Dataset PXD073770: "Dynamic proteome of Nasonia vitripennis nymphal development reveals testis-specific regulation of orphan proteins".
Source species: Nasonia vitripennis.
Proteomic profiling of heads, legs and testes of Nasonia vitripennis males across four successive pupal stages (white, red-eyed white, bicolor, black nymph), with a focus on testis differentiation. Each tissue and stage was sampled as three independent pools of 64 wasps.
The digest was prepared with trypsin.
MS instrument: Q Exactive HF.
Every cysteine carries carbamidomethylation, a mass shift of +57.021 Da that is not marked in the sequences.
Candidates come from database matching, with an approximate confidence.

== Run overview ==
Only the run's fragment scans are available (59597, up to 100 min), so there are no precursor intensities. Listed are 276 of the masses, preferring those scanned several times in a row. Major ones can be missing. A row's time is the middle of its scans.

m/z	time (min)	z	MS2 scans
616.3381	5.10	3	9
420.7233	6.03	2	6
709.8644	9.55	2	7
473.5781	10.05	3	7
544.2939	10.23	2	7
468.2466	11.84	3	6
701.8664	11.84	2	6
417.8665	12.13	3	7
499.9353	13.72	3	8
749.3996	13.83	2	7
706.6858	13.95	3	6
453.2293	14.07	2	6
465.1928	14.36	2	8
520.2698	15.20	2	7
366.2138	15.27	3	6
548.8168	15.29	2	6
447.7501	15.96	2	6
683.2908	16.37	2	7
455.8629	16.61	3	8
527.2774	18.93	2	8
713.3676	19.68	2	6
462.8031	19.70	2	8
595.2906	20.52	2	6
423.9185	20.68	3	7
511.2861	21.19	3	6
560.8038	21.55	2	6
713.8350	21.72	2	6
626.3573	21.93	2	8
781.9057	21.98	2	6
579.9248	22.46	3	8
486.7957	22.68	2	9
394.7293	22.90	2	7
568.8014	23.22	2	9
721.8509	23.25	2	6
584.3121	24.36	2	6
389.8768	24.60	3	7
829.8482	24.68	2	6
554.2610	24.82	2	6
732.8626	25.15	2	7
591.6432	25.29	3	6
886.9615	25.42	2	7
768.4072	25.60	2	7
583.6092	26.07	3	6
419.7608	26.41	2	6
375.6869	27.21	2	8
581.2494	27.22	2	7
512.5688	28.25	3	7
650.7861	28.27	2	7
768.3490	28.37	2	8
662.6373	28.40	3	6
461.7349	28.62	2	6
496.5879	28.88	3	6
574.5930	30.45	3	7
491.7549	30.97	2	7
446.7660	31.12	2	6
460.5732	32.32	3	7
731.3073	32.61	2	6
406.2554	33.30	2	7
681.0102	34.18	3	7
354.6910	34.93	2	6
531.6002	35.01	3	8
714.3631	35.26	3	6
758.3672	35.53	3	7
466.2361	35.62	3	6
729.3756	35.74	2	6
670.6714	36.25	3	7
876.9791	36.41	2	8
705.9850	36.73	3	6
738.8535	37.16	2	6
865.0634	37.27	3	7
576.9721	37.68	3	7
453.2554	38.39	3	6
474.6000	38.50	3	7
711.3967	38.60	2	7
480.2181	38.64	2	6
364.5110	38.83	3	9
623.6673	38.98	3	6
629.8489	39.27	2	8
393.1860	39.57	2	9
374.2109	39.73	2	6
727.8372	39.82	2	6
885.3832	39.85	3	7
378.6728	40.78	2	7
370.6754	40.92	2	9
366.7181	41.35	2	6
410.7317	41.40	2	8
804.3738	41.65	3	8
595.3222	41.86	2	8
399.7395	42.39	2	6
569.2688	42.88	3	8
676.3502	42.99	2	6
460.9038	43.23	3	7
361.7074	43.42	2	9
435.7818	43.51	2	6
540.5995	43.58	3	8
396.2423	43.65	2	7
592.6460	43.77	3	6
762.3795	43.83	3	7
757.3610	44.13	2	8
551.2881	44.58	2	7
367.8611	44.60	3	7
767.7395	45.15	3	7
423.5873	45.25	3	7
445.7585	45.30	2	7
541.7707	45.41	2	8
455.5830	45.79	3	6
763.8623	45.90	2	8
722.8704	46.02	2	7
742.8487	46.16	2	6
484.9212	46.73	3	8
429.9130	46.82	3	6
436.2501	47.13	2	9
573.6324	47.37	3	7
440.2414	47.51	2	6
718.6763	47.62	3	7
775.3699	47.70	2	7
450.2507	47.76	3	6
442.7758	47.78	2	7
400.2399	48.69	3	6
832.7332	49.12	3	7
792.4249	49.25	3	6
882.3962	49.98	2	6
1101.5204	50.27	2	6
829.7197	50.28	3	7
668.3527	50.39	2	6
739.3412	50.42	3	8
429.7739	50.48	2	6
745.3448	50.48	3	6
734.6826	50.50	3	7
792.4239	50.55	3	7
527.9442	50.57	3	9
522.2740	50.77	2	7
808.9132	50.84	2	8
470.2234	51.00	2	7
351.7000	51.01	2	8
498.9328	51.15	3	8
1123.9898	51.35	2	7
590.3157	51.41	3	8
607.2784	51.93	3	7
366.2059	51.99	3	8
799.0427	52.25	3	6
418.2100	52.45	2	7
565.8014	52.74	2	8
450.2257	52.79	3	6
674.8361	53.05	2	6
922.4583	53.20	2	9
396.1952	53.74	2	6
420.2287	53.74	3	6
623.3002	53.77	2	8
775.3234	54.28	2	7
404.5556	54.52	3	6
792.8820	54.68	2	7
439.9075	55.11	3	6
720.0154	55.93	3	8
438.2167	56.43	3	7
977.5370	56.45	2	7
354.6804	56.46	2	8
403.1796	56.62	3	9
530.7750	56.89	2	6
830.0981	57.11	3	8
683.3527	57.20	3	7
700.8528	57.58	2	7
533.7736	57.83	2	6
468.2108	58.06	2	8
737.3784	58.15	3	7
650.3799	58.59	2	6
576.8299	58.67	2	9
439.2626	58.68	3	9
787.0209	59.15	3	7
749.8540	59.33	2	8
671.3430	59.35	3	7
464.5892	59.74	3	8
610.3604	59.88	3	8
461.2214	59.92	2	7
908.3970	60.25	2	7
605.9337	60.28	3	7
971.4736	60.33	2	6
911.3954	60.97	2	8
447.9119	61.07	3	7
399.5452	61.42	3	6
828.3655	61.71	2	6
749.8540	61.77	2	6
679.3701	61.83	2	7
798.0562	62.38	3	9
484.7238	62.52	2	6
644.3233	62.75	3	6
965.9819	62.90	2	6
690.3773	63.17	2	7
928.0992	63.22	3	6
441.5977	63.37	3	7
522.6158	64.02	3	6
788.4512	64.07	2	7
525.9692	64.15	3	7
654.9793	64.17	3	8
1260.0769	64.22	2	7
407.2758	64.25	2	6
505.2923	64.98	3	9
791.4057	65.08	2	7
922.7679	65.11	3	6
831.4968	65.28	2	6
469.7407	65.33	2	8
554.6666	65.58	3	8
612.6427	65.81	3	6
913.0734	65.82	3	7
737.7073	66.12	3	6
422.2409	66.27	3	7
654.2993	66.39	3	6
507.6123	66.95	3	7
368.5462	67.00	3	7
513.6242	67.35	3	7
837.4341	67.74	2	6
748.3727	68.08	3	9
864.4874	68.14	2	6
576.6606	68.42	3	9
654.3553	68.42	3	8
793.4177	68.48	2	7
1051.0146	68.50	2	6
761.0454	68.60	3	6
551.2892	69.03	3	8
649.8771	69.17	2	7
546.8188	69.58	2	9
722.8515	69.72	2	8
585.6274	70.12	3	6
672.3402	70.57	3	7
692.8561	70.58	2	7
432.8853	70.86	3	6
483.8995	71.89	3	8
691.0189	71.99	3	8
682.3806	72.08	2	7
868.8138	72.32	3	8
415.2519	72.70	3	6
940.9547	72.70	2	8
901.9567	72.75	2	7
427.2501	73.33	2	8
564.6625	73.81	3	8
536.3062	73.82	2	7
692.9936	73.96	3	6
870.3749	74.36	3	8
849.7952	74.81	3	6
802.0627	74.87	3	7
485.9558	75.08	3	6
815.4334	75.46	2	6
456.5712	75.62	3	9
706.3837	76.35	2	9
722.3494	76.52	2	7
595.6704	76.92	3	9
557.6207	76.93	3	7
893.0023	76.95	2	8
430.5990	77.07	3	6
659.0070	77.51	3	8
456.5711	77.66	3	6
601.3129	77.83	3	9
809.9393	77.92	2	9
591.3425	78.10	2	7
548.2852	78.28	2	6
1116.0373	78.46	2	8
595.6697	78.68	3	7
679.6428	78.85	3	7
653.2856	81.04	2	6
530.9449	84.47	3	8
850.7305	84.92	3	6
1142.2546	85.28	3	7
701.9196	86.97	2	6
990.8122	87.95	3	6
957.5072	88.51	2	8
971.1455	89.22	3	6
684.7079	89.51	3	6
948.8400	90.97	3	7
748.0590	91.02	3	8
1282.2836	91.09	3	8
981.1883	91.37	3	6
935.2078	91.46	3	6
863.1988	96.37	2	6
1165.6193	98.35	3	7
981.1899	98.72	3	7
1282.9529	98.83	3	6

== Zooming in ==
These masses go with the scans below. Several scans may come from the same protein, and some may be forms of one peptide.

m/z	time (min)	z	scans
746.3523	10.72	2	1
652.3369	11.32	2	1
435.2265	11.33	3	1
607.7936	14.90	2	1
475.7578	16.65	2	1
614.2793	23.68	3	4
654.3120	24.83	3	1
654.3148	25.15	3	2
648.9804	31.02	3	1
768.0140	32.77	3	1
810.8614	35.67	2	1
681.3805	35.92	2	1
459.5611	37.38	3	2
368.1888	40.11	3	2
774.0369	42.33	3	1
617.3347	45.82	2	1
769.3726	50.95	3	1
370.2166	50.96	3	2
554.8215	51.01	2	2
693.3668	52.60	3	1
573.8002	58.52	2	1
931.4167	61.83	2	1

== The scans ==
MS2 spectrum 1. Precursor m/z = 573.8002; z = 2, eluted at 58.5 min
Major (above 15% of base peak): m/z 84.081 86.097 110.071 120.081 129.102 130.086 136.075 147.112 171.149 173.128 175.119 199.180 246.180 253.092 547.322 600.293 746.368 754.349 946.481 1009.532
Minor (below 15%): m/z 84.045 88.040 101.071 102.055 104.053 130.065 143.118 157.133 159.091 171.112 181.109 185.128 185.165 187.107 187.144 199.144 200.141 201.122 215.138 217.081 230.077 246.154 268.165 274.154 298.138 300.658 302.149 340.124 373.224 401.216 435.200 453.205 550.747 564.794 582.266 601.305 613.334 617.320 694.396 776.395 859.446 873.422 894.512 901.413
Match: HDSLFPGFVK
Assignment confidence: confident
Peaks accounted for:
  84.081 immonium K-NH3
  86.097 immonium L/I
  88.040 immonium D
  110.071 immonium H
  120.081 immonium F
  129.102 y1-H2O
  130.086 y1-NH3
  147.112 y1
  173.128 internal-SL-CO
  201.122 internal-SL
  246.180 y2
  253.092 b2
  302.149 internal-FPG
  340.124 b3
  401.216 internal-PGFV
  435.200 b4-H2O
  453.205 b4
  547.322 y5
  564.794 p-H2O++
  582.266 b5-H2O
  694.396 y6
  754.349 b7
  873.422 a8
  894.512 y8
  901.413 b8
  1009.532 y9

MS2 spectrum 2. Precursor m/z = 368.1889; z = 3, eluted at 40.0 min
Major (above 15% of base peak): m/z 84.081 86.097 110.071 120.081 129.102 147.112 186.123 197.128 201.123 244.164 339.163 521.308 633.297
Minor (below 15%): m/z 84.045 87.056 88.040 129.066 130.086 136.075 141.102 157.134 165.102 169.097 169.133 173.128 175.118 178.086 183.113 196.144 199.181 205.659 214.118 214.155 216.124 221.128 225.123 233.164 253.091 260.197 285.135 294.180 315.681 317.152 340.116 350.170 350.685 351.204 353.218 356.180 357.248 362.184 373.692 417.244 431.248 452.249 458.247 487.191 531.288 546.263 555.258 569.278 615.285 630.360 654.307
Match: QIDLSDHFK
Assignment confidence: confident
Peaks accounted for:
  84.045 immonium Q-NH3
  84.081 immonium K-NH3
  86.097 immonium L/I
  88.040 immonium D
  110.071 immonium H
  120.081 immonium F
  129.102 y1-H2O
  130.086 y1-NH3
  147.112 y1
  173.128 internal-LS-CO
  183.113 internal-LS-H2O
  201.123 internal-LS
  214.155 a2
  216.124 y3++
  225.123 b2-NH3
  253.091 internal-DH
  285.135 internal-HF
  294.180 y2
  317.152 y5++
  339.163 b3-H2O
  362.184 p-H2O+++
  373.692 y6++
  452.249 b4-H2O
  487.191 internal-SDHF
  546.263 y4
  615.285 y5-H2O
  633.297 y5
  654.307 b6-H2O

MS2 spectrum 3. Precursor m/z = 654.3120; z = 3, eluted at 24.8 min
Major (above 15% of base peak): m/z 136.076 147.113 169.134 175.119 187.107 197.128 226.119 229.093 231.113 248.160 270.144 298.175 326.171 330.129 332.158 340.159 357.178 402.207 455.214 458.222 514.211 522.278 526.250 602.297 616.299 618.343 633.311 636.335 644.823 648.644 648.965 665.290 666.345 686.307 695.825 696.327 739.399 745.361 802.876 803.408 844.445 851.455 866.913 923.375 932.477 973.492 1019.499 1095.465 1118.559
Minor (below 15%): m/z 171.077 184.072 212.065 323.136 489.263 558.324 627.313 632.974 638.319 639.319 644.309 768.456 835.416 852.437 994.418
Match: NNKDVDLEETHGTLM[Oxidation]TK
Assignment confidence: confident
Peaks accounted for:
  147.113 y1
  212.065 b2-NH3
  229.093 b2
  248.160 y2
  330.129 internal-DVD
  340.159 b3-NH3
  402.207 y7++
  458.222 internal-KDVD
  616.299 y16+++
  638.319 y11++
  648.644 p-NH3+++
  666.345 y6
  686.307 b6
  695.825 y12++
  745.361 y13++
  802.876 y14++
  803.408 y7
  866.913 y15++

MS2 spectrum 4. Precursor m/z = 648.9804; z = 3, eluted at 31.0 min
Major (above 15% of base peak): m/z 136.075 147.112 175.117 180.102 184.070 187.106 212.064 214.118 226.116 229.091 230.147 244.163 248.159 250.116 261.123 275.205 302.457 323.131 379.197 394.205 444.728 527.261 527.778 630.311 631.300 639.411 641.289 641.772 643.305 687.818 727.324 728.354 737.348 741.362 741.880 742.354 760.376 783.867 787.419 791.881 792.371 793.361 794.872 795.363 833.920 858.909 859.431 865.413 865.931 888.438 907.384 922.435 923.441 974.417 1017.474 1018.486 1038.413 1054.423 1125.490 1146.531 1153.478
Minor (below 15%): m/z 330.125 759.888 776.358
Relative to scan 3, this peptide measures about 15.99 Da lighter. Recurring here: scan 3's b2, y1 and y2. Moved by the same mass, divided by the ion's charge: scan 3's y7 to 787.419, y7++ to 394.205, y11++ to 630.311, y12++ to 687.818, y13++ to 737.348.
Match: NNKDVDLEETHGTLMTK
Assignment confidence: confident
Peaks accounted for:
  147.112 y1
  212.064 b2-NH3
  229.091 b2
  230.147 y2-H2O
  248.159 y2
  330.125 internal-DVD
  379.197 y3
  394.205 y7++
  444.728 y8++
  630.311 y11++
  643.305 p-NH3+++
  687.818 y12++
  727.324 b13++
  728.354 y13-H2O++
  737.348 y13++
  783.867 b14++
  787.419 y7
  794.872 y14++
  858.909 y15++
  888.438 y8
  1146.531 y10

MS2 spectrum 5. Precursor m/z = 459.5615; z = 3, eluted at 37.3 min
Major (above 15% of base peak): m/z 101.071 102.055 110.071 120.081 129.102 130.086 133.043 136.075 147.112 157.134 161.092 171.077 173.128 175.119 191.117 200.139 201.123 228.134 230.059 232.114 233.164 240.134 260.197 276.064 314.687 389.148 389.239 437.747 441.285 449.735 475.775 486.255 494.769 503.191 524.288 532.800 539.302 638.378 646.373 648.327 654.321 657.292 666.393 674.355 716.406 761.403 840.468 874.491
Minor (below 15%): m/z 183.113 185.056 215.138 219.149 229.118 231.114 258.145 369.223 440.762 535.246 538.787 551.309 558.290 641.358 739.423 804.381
Match: CDLNLDEKIEK
Assignment confidence: confident
Peaks accounted for:
  102.055 immonium E
  129.102 y1-H2O
  130.086 y1-NH3
  133.043 a1
  147.112 y1
  258.145 y2-H2O
  276.064 b2
  314.687 y5-H2O++
  389.148 b3
  389.239 y3
  437.747 y7++
  486.255 y8-NH3++
  494.769 y8++
  503.191 b4
  551.309 y9++
  646.373 y5
  761.403 y6
  874.491 y7

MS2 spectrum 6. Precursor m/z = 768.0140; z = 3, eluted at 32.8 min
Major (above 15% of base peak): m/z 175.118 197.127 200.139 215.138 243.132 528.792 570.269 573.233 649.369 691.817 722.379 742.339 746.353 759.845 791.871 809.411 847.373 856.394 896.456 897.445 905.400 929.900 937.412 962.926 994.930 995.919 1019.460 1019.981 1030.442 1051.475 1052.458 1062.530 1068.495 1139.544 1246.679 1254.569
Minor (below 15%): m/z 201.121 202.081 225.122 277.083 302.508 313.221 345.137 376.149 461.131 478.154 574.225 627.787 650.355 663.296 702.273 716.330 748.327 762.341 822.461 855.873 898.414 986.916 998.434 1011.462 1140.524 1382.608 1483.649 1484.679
Match: ELSNM[Oxidation]EVTGADAGDSSSANFRK
Assignment confidence: confident
Peaks accounted for:
  201.121 internal-LS
  202.081 internal-SN
  215.138 a2
  225.122 b2-H2O
  243.132 b2
  277.083 internal-M[Oxidation]E
  345.137 internal-TGAD
  376.149 internal-M[Oxidation]EV
  478.154 internal-SNM[Oxidation]E
  570.269 y11++
  573.233 b5-H2O
  574.225 b5-NH3
  627.787 y12++
  663.296 y13++
  691.817 y14++
  702.273 b6-H2O
  722.379 y6
  742.339 y15++
  762.341 p-NH3+++
  791.871 y16++
  809.411 y7
  847.373 y17-H2O++
  856.394 y17++
  896.456 y8
  929.900 y18++
  986.916 y19++
  1011.462 y9
  1030.442 y20++
  1051.475 y10-NH3
  1068.495 y10
  1139.544 y11
  1254.569 y12
  1382.608 y14
  1483.649 y15

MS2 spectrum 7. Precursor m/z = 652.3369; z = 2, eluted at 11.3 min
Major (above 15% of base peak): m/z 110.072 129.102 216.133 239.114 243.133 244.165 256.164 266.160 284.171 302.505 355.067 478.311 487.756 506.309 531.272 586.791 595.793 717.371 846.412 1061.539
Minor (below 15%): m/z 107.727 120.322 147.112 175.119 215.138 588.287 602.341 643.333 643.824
Match: IESKEDAMRPK
Assignment confidence: confident
Peaks accounted for:
  129.102 y1-H2O
  147.112 y1
  215.138 a2
  216.133 internal-SK
  243.133 b2
  244.165 y2
  487.756 y8++
  531.272 y9++
  586.791 y10-H2O++
  595.793 y10++
  602.341 y5
  643.333 p-H2O++
  643.824 p-NH3++
  717.371 y6
  846.412 y7
  1061.539 y9

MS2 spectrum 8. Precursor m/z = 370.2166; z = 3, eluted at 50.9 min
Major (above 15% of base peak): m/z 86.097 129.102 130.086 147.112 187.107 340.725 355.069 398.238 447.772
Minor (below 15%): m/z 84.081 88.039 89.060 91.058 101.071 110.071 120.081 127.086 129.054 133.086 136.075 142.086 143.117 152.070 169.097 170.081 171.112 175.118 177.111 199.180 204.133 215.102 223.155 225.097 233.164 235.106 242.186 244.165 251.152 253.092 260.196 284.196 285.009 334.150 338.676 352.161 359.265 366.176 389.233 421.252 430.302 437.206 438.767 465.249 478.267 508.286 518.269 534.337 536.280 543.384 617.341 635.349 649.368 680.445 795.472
Match: DVVDHIAVLK
Assignment confidence: confident
Peaks accounted for:
  84.081 immonium K-NH3
  86.097 immonium L/I
  88.039 a1
  110.071 immonium H
  129.102 y1-H2O
  130.086 y1-NH3
  143.117 internal-AV-CO
  147.112 y1
  171.112 internal-AV
  187.107 a2
  215.102 b2
  223.155 internal-HI-CO
  225.097 internal-DH-CO
  242.186 y2-H2O
  251.152 internal-HI
  253.092 internal-DH
  260.196 y2
  284.196 internal-IAV
  340.725 y6++
  352.161 internal-VDH
  359.265 y3
  366.176 internal-DHI
  389.233 y7-H2O++
  398.238 y7++
  421.252 internal-HIAV
  430.302 y4
  438.767 y8-H2O++
  447.772 y8++
  543.384 y5
  680.445 y6
  795.472 y7

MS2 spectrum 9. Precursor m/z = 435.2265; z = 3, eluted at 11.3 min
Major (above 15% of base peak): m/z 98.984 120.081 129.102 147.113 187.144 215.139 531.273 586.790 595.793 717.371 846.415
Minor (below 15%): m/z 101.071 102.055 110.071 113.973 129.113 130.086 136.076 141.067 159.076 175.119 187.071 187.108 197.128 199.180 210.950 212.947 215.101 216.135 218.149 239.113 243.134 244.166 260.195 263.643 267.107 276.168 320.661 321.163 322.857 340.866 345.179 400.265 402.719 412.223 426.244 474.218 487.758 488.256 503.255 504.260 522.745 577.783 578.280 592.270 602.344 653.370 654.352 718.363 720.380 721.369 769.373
Same neutral mass as scan 7, at another charge and at about the same time. The peaks in common include scan 7's y1, y2, y5, y6, y7, y8++, y9++ and y10++.
Match: IESKEDAMRPK
Assignment confidence: confident
Peaks accounted for:
  102.055 immonium E
  129.102 y1-H2O
  129.113 immonium R
  130.086 y1-NH3
  147.113 y1
  215.139 a2
  243.134 b2
  244.166 y2
  345.179 internal-ESK
  400.265 y3
  474.218 internal-ESKE
  487.758 y8++
  488.256 y8++ isotope
  531.273 y9++
  586.790 y10-H2O++
  595.793 y10++
  602.344 y5
  717.371 y6
  846.415 y7

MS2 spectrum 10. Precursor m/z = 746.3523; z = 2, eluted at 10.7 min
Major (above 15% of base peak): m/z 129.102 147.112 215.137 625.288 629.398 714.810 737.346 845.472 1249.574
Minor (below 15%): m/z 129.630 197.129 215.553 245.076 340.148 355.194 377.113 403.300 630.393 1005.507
Match: EIDECTDPEKKK
Assignment confidence: confident
Peaks accounted for:
  129.102 y1-H2O
  147.112 y1
  215.137 a2
  245.076 internal-DE
  340.148 b3-H2O
  355.194 internal-PEK
  377.113 internal-CTD
  403.300 y3
  625.288 y10++
  629.398 y5
  737.346 p-H2O++
  845.472 y7
  1005.507 y8
  1249.574 y10

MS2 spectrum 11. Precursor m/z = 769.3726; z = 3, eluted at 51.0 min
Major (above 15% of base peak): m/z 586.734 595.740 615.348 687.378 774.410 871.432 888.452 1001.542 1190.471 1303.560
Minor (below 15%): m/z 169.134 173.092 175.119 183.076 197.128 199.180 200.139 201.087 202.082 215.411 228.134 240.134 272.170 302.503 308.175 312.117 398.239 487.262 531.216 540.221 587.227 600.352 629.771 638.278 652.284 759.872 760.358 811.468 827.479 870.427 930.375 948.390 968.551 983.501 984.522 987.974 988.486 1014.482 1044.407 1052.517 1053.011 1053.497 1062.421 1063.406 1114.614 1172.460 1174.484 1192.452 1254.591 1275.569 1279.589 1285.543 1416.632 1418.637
Match: EAESERMDNQLINSSLNTPR via the M+2 peak
Assignment confidence: confident
Peaks accounted for:
  173.092 a2
  175.119 y1
  183.076 b2-H2O
  200.139 internal-IN-CO
  201.087 b2
  202.082 internal-NS
  228.134 internal-IN
  272.170 y2
  312.117 b3-H2O
  487.262 y4
  586.734 b10-H2O++
  587.227 b10-NH3++
  595.740 b10++
  600.352 y5
  652.284 b11++
  687.378 y6
  774.410 y7
  871.432 y8-NH3
  888.452 y8
  984.522 y9-NH3
  987.974 y17++
  1001.542 y9
  1044.407 b9-H2O
  1052.517 y18++
  1053.011 y18++ isotope
  1062.421 b9
  1114.614 y10
  1172.460 b10-H2O
  1190.471 b10
  1275.569 a11
  1285.543 b11-H2O
  1303.560 b11
  1416.632 b12

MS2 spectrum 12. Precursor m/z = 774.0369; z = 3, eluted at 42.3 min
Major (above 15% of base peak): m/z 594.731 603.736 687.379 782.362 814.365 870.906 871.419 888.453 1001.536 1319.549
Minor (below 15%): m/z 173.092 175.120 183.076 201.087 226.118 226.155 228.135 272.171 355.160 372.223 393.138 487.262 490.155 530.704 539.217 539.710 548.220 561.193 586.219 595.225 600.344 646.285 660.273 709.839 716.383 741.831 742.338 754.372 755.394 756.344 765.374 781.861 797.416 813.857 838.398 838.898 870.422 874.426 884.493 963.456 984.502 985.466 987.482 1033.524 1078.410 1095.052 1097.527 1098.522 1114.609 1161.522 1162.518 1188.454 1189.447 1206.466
Match: EAESERM[Oxidation]DNQLINSSLNTPR
Assignment confidence: probable
Peaks accounted for:
  173.092 a2
  175.120 y1
  183.076 b2-H2O
  201.087 b2
  228.135 internal-IN
  272.171 y2
  487.262 y4
  530.704 b9-H2O++
  539.710 b9++
  594.731 b10-H2O++
  595.225 b10-NH3++
  600.344 y5
  603.736 b10++
  660.273 b11++
  687.379 y6
  871.419 y8-NH3
  888.453 y8
  984.502 y9-NH3
  1001.536 y9
  1078.410 b9
  1114.609 y10
  1188.454 b10-H2O
  1189.447 b10-NH3
  1206.466 b10
  1319.549 b11

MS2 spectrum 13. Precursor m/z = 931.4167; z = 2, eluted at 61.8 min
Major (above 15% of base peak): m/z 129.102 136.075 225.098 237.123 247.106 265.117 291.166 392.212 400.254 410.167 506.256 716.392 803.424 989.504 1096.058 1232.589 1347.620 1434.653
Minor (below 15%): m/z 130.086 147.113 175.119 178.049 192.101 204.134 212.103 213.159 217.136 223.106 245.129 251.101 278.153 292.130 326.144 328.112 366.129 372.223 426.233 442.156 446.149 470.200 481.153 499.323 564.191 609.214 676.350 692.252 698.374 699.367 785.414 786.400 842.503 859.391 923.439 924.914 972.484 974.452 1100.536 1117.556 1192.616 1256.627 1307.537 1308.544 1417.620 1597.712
Match: YTYSDDQWSPLNTSGK
Assignment confidence: confident
Peaks accounted for:
  129.102 y1-H2O
  130.086 y1-NH3
  136.075 immonium Y
  147.113 y1
  204.134 y2
  223.106 internal-YS-CO
  237.123 a2
  247.106 b2-H2O
  251.101 internal-YS
  265.117 b2
  291.166 y3
  366.129 internal-YSD
  392.212 y4
  410.167 b3-H2O
  426.233 internal-PLNT
  446.149 internal-SDDQ
  481.153 internal-YSDD
  506.256 y5
  699.367 y7-NH3
  716.392 y7
  785.414 y8-H2O
  786.400 y8-NH3
  803.424 y8
  972.484 y9-NH3
  989.504 y9
  1100.536 y10-NH3
  1117.556 y10
  1232.589 y11
  1347.620 y12
  1417.620 y13-NH3
  1434.653 y13
  1597.712 y14

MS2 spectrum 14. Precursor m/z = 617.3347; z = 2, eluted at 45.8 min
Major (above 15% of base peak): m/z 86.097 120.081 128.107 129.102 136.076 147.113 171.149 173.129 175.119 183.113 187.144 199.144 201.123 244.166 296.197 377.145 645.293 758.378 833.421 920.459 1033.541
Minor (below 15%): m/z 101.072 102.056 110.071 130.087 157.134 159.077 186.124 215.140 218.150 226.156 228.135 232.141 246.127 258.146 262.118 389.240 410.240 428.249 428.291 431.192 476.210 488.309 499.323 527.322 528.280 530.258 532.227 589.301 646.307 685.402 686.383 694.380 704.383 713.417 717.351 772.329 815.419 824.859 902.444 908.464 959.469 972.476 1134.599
Match: VTISETDVIEK
Assignment confidence: confident
Peaks accounted for:
  86.097 immonium L/I
  102.056 immonium E
  129.102 y1-H2O
  130.087 y1-NH3
  147.113 y1
  173.129 a2
  183.113 b2-H2O
  187.144 internal-TI-CO
  201.123 b2
  215.140 internal-TI
  258.146 y2-H2O
  296.197 b3-H2O
  389.240 y3
  488.309 y4
  704.383 y6
  815.419 y7-H2O
  833.421 y7
  902.444 y8-H2O
  920.459 y8
  1033.541 y9
  1134.599 y10

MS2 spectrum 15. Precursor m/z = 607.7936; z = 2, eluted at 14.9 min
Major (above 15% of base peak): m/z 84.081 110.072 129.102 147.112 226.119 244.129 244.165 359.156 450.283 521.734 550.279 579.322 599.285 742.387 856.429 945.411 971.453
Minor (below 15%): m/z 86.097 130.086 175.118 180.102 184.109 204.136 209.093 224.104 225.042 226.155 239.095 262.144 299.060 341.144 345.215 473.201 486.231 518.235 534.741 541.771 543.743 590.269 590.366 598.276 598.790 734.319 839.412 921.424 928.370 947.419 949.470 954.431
Match: DKDNYEFRK
Assignment confidence: confident
Peaks accounted for:
  84.081 immonium K-NH3
  129.102 y1-H2O
  130.086 y1-NH3
  147.112 y1
  226.119 b2-H2O
  244.129 b2
  341.144 b3-H2O
  359.156 b3
  450.283 y3
  473.201 b4
  486.231 y7++
  534.741 b8++
  541.771 y8-NH3++
  550.279 y8++
  579.322 y4
  598.790 p-H2O++
  599.285 p-NH3++
  742.387 y5
  839.412 y6-NH3
  856.429 y6
  954.431 y7-NH3
  971.453 y7

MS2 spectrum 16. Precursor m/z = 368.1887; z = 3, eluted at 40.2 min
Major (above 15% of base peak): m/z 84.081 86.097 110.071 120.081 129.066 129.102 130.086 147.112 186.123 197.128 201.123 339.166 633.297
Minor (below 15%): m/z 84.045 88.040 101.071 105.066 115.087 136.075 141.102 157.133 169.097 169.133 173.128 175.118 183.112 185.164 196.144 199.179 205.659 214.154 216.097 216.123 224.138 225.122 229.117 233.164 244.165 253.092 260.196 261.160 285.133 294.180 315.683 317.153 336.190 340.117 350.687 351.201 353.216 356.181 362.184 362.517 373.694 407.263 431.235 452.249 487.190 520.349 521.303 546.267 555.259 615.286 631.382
Same precursor as scan 2 and at about the same time. Recurring here: that scan's y1, y2, y3++, y4, y5, y5++ and y6++.
Match: QIDLSDHFK
Assignment confidence: confident
Peaks accounted for:
  84.045 immonium Q-NH3
  84.081 immonium K-NH3
  86.097 immonium L/I
  88.040 immonium D
  101.071 a1
  110.071 immonium H
  120.081 immonium F
  129.102 y1-H2O
  130.086 y1-NH3
  147.112 y1
  173.128 internal-LS-CO
  183.112 internal-LS-H2O
  201.123 internal-LS
  214.154 a2
  216.123 y3++
  224.138 b2-H2O
  225.122 b2-NH3
  229.117 internal-ID
  253.092 internal-DH
  285.133 internal-HF
  294.180 y2
  317.153 y5++
  339.166 b3-H2O
  362.184 p-H2O+++
  362.517 p-H2O+++ isotope
  373.694 y6++
  431.235 y3
  452.249 b4-H2O
  487.190 internal-SDHF
  546.267 y4
  615.286 y5-H2O
  633.297 y5

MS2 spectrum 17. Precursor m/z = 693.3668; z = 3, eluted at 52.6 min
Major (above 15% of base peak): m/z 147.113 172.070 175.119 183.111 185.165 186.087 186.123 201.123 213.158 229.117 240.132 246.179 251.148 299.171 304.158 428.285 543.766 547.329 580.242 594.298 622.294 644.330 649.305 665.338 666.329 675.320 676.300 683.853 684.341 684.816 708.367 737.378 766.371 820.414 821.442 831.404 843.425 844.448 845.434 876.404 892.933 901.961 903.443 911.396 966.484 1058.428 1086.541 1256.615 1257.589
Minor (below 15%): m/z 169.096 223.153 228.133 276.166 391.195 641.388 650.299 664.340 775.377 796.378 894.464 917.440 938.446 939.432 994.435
Relative to scan 1, the neutral mass is about 931.49 Da heavier. Recurring here: that scan's y1, y2 and y5.
Match: FKDTNLGRHDSLFPGFVK
Assignment confidence: possible
Peaks accounted for:
  147.113 y1
  246.179 y2
  276.166 b2
  391.195 b3
  547.329 y5
  683.853 b12-H2O++
  684.341 b12-NH3++
  843.425 b15++
  844.448 y15++
  901.961 y16++
  966.484 b17++

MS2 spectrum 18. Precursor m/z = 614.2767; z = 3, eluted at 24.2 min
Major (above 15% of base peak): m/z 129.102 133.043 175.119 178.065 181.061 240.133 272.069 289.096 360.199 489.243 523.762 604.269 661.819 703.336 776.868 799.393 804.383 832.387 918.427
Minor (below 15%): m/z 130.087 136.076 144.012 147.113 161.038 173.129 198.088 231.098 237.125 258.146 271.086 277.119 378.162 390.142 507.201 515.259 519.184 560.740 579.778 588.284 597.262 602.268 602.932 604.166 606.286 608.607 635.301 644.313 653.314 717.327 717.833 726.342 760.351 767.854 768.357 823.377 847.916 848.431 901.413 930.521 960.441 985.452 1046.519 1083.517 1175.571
Match: CQTEFEKNTVDENAR
Assignment confidence: confident
Peaks accounted for:
  133.043 a1
  175.119 y1
  231.098 internal-TE
  240.133 internal-EK-H2O
  258.146 internal-EK
  271.086 b2-H2O
  272.069 b2-NH3
  277.119 internal-EF
  289.096 b2
  360.199 y3
  390.142 b3
  489.243 y4
  515.259 y9-NH3++
  519.184 b4
  523.762 y9++
  560.740 b9-H2O++
  579.778 y10-NH3++
  588.284 y10++
  604.269 y5
  608.607 p-NH3+++
  653.314 y11-NH3++
  661.819 y11++
  703.336 y6
  717.327 y12-H2O++
  717.833 y12-NH3++
  726.342 y12++
  767.854 y13-H2O++
  768.357 y13-NH3++
  776.868 y13++
  804.383 y7
  832.387 y14-NH3++
  901.413 y8-NH3
  918.427 y8
  1046.519 y9
  1175.571 y10

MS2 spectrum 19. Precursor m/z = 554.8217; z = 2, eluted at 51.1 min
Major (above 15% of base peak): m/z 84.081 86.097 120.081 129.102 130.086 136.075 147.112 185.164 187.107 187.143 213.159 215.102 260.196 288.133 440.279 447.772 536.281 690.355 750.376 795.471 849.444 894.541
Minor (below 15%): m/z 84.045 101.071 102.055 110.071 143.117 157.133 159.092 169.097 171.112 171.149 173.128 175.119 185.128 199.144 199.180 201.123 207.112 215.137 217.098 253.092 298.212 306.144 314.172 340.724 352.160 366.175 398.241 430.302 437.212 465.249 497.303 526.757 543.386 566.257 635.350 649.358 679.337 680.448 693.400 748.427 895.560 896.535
The same neutral mass as scan 8, in a different charge state and at about the same time. Shared peaks include that scan's y2, y4, y5, y6, y6++, y7, y7++ and y8++.
Match: DVVDHIAVLK
Assignment confidence: confident
Peaks accounted for:
  84.081 immonium K-NH3
  86.097 immonium L/I
  110.071 immonium H
  129.102 y1-H2O
  130.086 y1-NH3
  143.117 internal-AV-CO
  147.112 y1
  157.133 internal-IA-CO
  171.112 internal-AV
  171.149 internal-VV-CO
  185.128 internal-IA
  185.164 internal-VL-CO
  187.107 a2
  199.144 internal-VV
  213.159 internal-VL
  215.102 b2
  253.092 internal-DH
  260.196 y2
  314.172 b3
  340.724 y6++
  352.160 internal-VDH
  366.175 internal-DHI
  398.241 y7++
  430.302 y4
  437.212 internal-DHIA
  447.772 y8++
  497.303 y9++
  543.386 y5
  566.257 b5
  679.337 b6
  680.448 y6
  750.376 b7
  795.471 y7
  849.444 b8
  894.541 y8

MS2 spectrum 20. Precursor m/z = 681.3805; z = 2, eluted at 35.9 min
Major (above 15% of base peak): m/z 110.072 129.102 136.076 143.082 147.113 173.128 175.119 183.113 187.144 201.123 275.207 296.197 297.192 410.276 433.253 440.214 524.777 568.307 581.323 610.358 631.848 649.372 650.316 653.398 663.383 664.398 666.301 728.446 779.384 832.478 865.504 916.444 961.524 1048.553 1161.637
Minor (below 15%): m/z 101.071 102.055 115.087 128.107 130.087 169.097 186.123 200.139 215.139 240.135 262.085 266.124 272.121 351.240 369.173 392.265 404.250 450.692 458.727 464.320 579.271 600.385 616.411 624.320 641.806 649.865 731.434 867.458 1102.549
Relative to scan 14, the neutral mass is about 128.09 Da heavier. The peaks in common include that scan's b2 and y1. Shifted by that mass: that scan's y4 to 616.411 (y5 here), y6 to 832.478 (y7 here), y7 to 961.524 (y8 here), y8 to 1048.553 (y9 here), y9 to 1161.637 (y10 here).
Match: VTISETDVIEKK
Assignment confidence: confident
Peaks accounted for:
  102.055 immonium E
  129.102 y1-H2O
  130.087 y1-NH3
  147.113 y1
  173.128 a2
  183.113 b2-H2O
  201.123 b2
  275.207 y2
  296.197 b3-H2O
  404.250 y3
  524.777 y9++
  581.323 y10++
  616.411 y5
  631.848 y11++
  731.434 y6
  832.478 y7
  961.524 y8
  1048.553 y9
  1161.637 y10
Likely co-fragmented peptide: NM[Oxidation]SVHLSPCFR/2 at m/z 682.31, with y1 175.119, b2 262.085, y4 579.271, y5 666.301, y6 779.384, y7 916.444, y9 1102.549

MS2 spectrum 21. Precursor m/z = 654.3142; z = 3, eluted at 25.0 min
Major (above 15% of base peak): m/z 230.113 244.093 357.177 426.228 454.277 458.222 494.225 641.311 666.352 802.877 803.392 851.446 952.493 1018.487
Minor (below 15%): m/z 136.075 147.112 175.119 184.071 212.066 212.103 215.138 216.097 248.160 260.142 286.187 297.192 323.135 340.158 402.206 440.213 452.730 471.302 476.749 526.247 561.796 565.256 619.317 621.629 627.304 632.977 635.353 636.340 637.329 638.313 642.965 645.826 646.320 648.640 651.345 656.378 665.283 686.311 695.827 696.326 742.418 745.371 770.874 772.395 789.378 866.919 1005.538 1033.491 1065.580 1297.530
The same precursor as scan 3 and at about the same time. Recurring here: scan 3's y6, y7, y7++, y11++, y12++, y13++, y14++ and y15++.
Match: NNKDVDLEETHGTLM[Oxidation]TK
Assignment confidence: confident
Peaks accounted for:
  147.112 y1
  212.066 b2-NH3
  248.160 y2
  340.158 b3-NH3
  402.206 y7++
  452.730 y8++
  632.977 p-CH4SO+++
  638.313 y11++
  648.640 p-NH3+++
  666.352 y6
  686.311 b6
  695.827 y12++
  745.371 y13++
  770.874 y14-CH4SO++
  802.877 y14++
  803.392 y7
  866.919 y15++
  1033.491 y9

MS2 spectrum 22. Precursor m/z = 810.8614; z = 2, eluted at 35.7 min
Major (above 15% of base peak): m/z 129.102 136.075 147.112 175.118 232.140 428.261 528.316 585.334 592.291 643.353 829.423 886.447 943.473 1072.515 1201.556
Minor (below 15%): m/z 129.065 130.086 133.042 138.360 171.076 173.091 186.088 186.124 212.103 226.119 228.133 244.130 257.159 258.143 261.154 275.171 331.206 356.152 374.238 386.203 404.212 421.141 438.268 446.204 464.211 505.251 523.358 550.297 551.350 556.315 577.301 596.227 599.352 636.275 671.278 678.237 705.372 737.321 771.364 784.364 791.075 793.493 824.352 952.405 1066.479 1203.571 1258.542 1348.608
Match: GAGSM[Oxidation]EEGGWSQPVGR
Assignment confidence: confident
Peaks accounted for:
  129.065 b2
  175.118 y1
  186.088 b3
  226.119 internal-QP
  232.140 y2
  331.206 y3
  356.152 b5-CH4SO
  428.261 y4
  556.315 y5
  643.353 y6
  678.237 b7
  829.423 y7
  886.447 y8
  943.473 y9
  1072.515 y10
  1201.556 y11
  1348.608 y12

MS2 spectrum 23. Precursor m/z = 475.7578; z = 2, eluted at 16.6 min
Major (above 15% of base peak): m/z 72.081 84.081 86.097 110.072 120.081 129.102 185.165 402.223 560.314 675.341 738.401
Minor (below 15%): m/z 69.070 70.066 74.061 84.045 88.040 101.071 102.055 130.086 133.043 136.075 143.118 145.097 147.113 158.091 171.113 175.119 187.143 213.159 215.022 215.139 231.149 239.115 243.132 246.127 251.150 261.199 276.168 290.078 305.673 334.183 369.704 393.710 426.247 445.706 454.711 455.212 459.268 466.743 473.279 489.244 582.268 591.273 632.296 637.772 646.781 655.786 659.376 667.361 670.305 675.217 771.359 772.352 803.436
Match: FKDTNLGR
Assignment confidence: confident
Peaks accounted for:
  74.061 immonium T
  84.081 immonium K-NH3
  86.097 immonium L/I
  88.040 immonium D
  120.081 immonium F
  158.091 y1-NH3
  175.119 y1
  276.168 b2
  393.710 y7-NH3++
  402.223 y7++
  459.268 y4
  466.743 p-H2O++
  560.314 y5
  675.341 y6
  803.436 y7

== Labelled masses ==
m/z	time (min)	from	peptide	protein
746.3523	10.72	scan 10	EIDECTDPEKKK	Eukaryotic translation initiation factor 4 gamma 3-like (A0A7M6UG08)
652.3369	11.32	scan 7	IESKEDAMRPK	Eukaryotic translation initiation factor 4 gamma 3-like (A0A7M6UG08)
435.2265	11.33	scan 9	IESKEDAMRPK	Eukaryotic translation initiation factor 4 gamma 3-like (A0A7M6UG08)
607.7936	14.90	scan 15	DKDNYEFRK	Eukaryotic translation initiation factor 4 gamma 3-like (A0A7M6UG08)
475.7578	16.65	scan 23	FKDTNLGR	Eukaryotic translation initiation factor 4 gamma 3-like (A0A7M6UG08)
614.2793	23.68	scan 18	CQTEFEKNTVDENAR	Eukaryotic translation initiation factor 4 gamma 3-like (A0A7M6UG08)
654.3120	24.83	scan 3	NNKDVDLEETHGTLM[Oxidation]TK	Eukaryotic translation initiation factor 4 gamma 3-like (A0A7M6UG08)
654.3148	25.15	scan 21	NNKDVDLEETHGTLM[Oxidation]TK	Eukaryotic translation initiation factor 4 gamma 3-like (A0A7M6UG08)
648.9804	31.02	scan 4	NNKDVDLEETHGTLMTK	Eukaryotic translation initiation factor 4 gamma 3-like (A0A7M6UG08)
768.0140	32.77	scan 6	ELSNM[Oxidation]EVTGADAGDSSSANFRK	Eukaryotic translation initiation factor 4 gamma 3-like (A0A7M6UG08)
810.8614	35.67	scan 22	GAGSM[Oxidation]EEGGWSQPVGR	Eukaryotic translation initiation factor 4 gamma 3-like (A0A7M6UG08)
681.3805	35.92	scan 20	VTISETDVIEKK	Eukaryotic translation initiation factor 4 gamma 3-like (A0A7M6UG08)
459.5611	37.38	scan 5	CDLNLDEKIEK	Eukaryotic translation initiation factor 4 gamma 3-like (A0A7M6UG08)
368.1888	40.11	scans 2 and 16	QIDLSDHFK	Eukaryotic translation initiation factor 4 gamma 3-like (A0A7M6UG08)
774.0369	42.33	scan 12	EAESERM[Oxidation]DNQLINSSLNTPR	Eukaryotic translation initiation factor 4 gamma 3-like (A0A7M6UG08)
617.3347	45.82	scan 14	VTISETDVIEK	Eukaryotic translation initiation factor 4 gamma 3-like (A0A7M6UG08)
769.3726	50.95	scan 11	EAESERMDNQLINSSLNTPR via the M+2 peak	Eukaryotic translation initiation factor 4 gamma 3-like (A0A7M6UG08)
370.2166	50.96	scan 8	DVVDHIAVLK	Eukaryotic translation initiation factor 4 gamma 3-like (A0A7M6UG08)
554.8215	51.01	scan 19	DVVDHIAVLK	Eukaryotic translation initiation factor 4 gamma 3-like (A0A7M6UG08)
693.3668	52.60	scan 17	FKDTNLGRHDSLFPGFVK (uncertain)	Eukaryotic translation initiation factor 4 gamma 3-like (A0A7M6UG08), if the peptide is right
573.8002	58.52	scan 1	HDSLFPGFVK	Eukaryotic translation initiation factor 4 gamma 3-like (A0A7M6UG08)
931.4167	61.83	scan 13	YTYSDDQWSPLNTSGK	Eukaryotic translation initiation factor 4 gamma 3-like (A0A7M6UG08)

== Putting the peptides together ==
- Scans 1, 2, 3, 4, 5, 6, 7, 8, 9, 10, 11, 12, 13, 14, 15, 16, 18, 19, 20, 21, 22 and 23: 16 peptides of Eukaryotic translation initiation factor 4 gamma 3-like (A0A7M6UG08). These scans cover residues 44-54, 66-74, 89-138, 192-207, 252-269, 396-417, 423-437, 443-454, 526-534, 583-602 and 615-630 of its 1131 residues. Scan 17 may belong here too.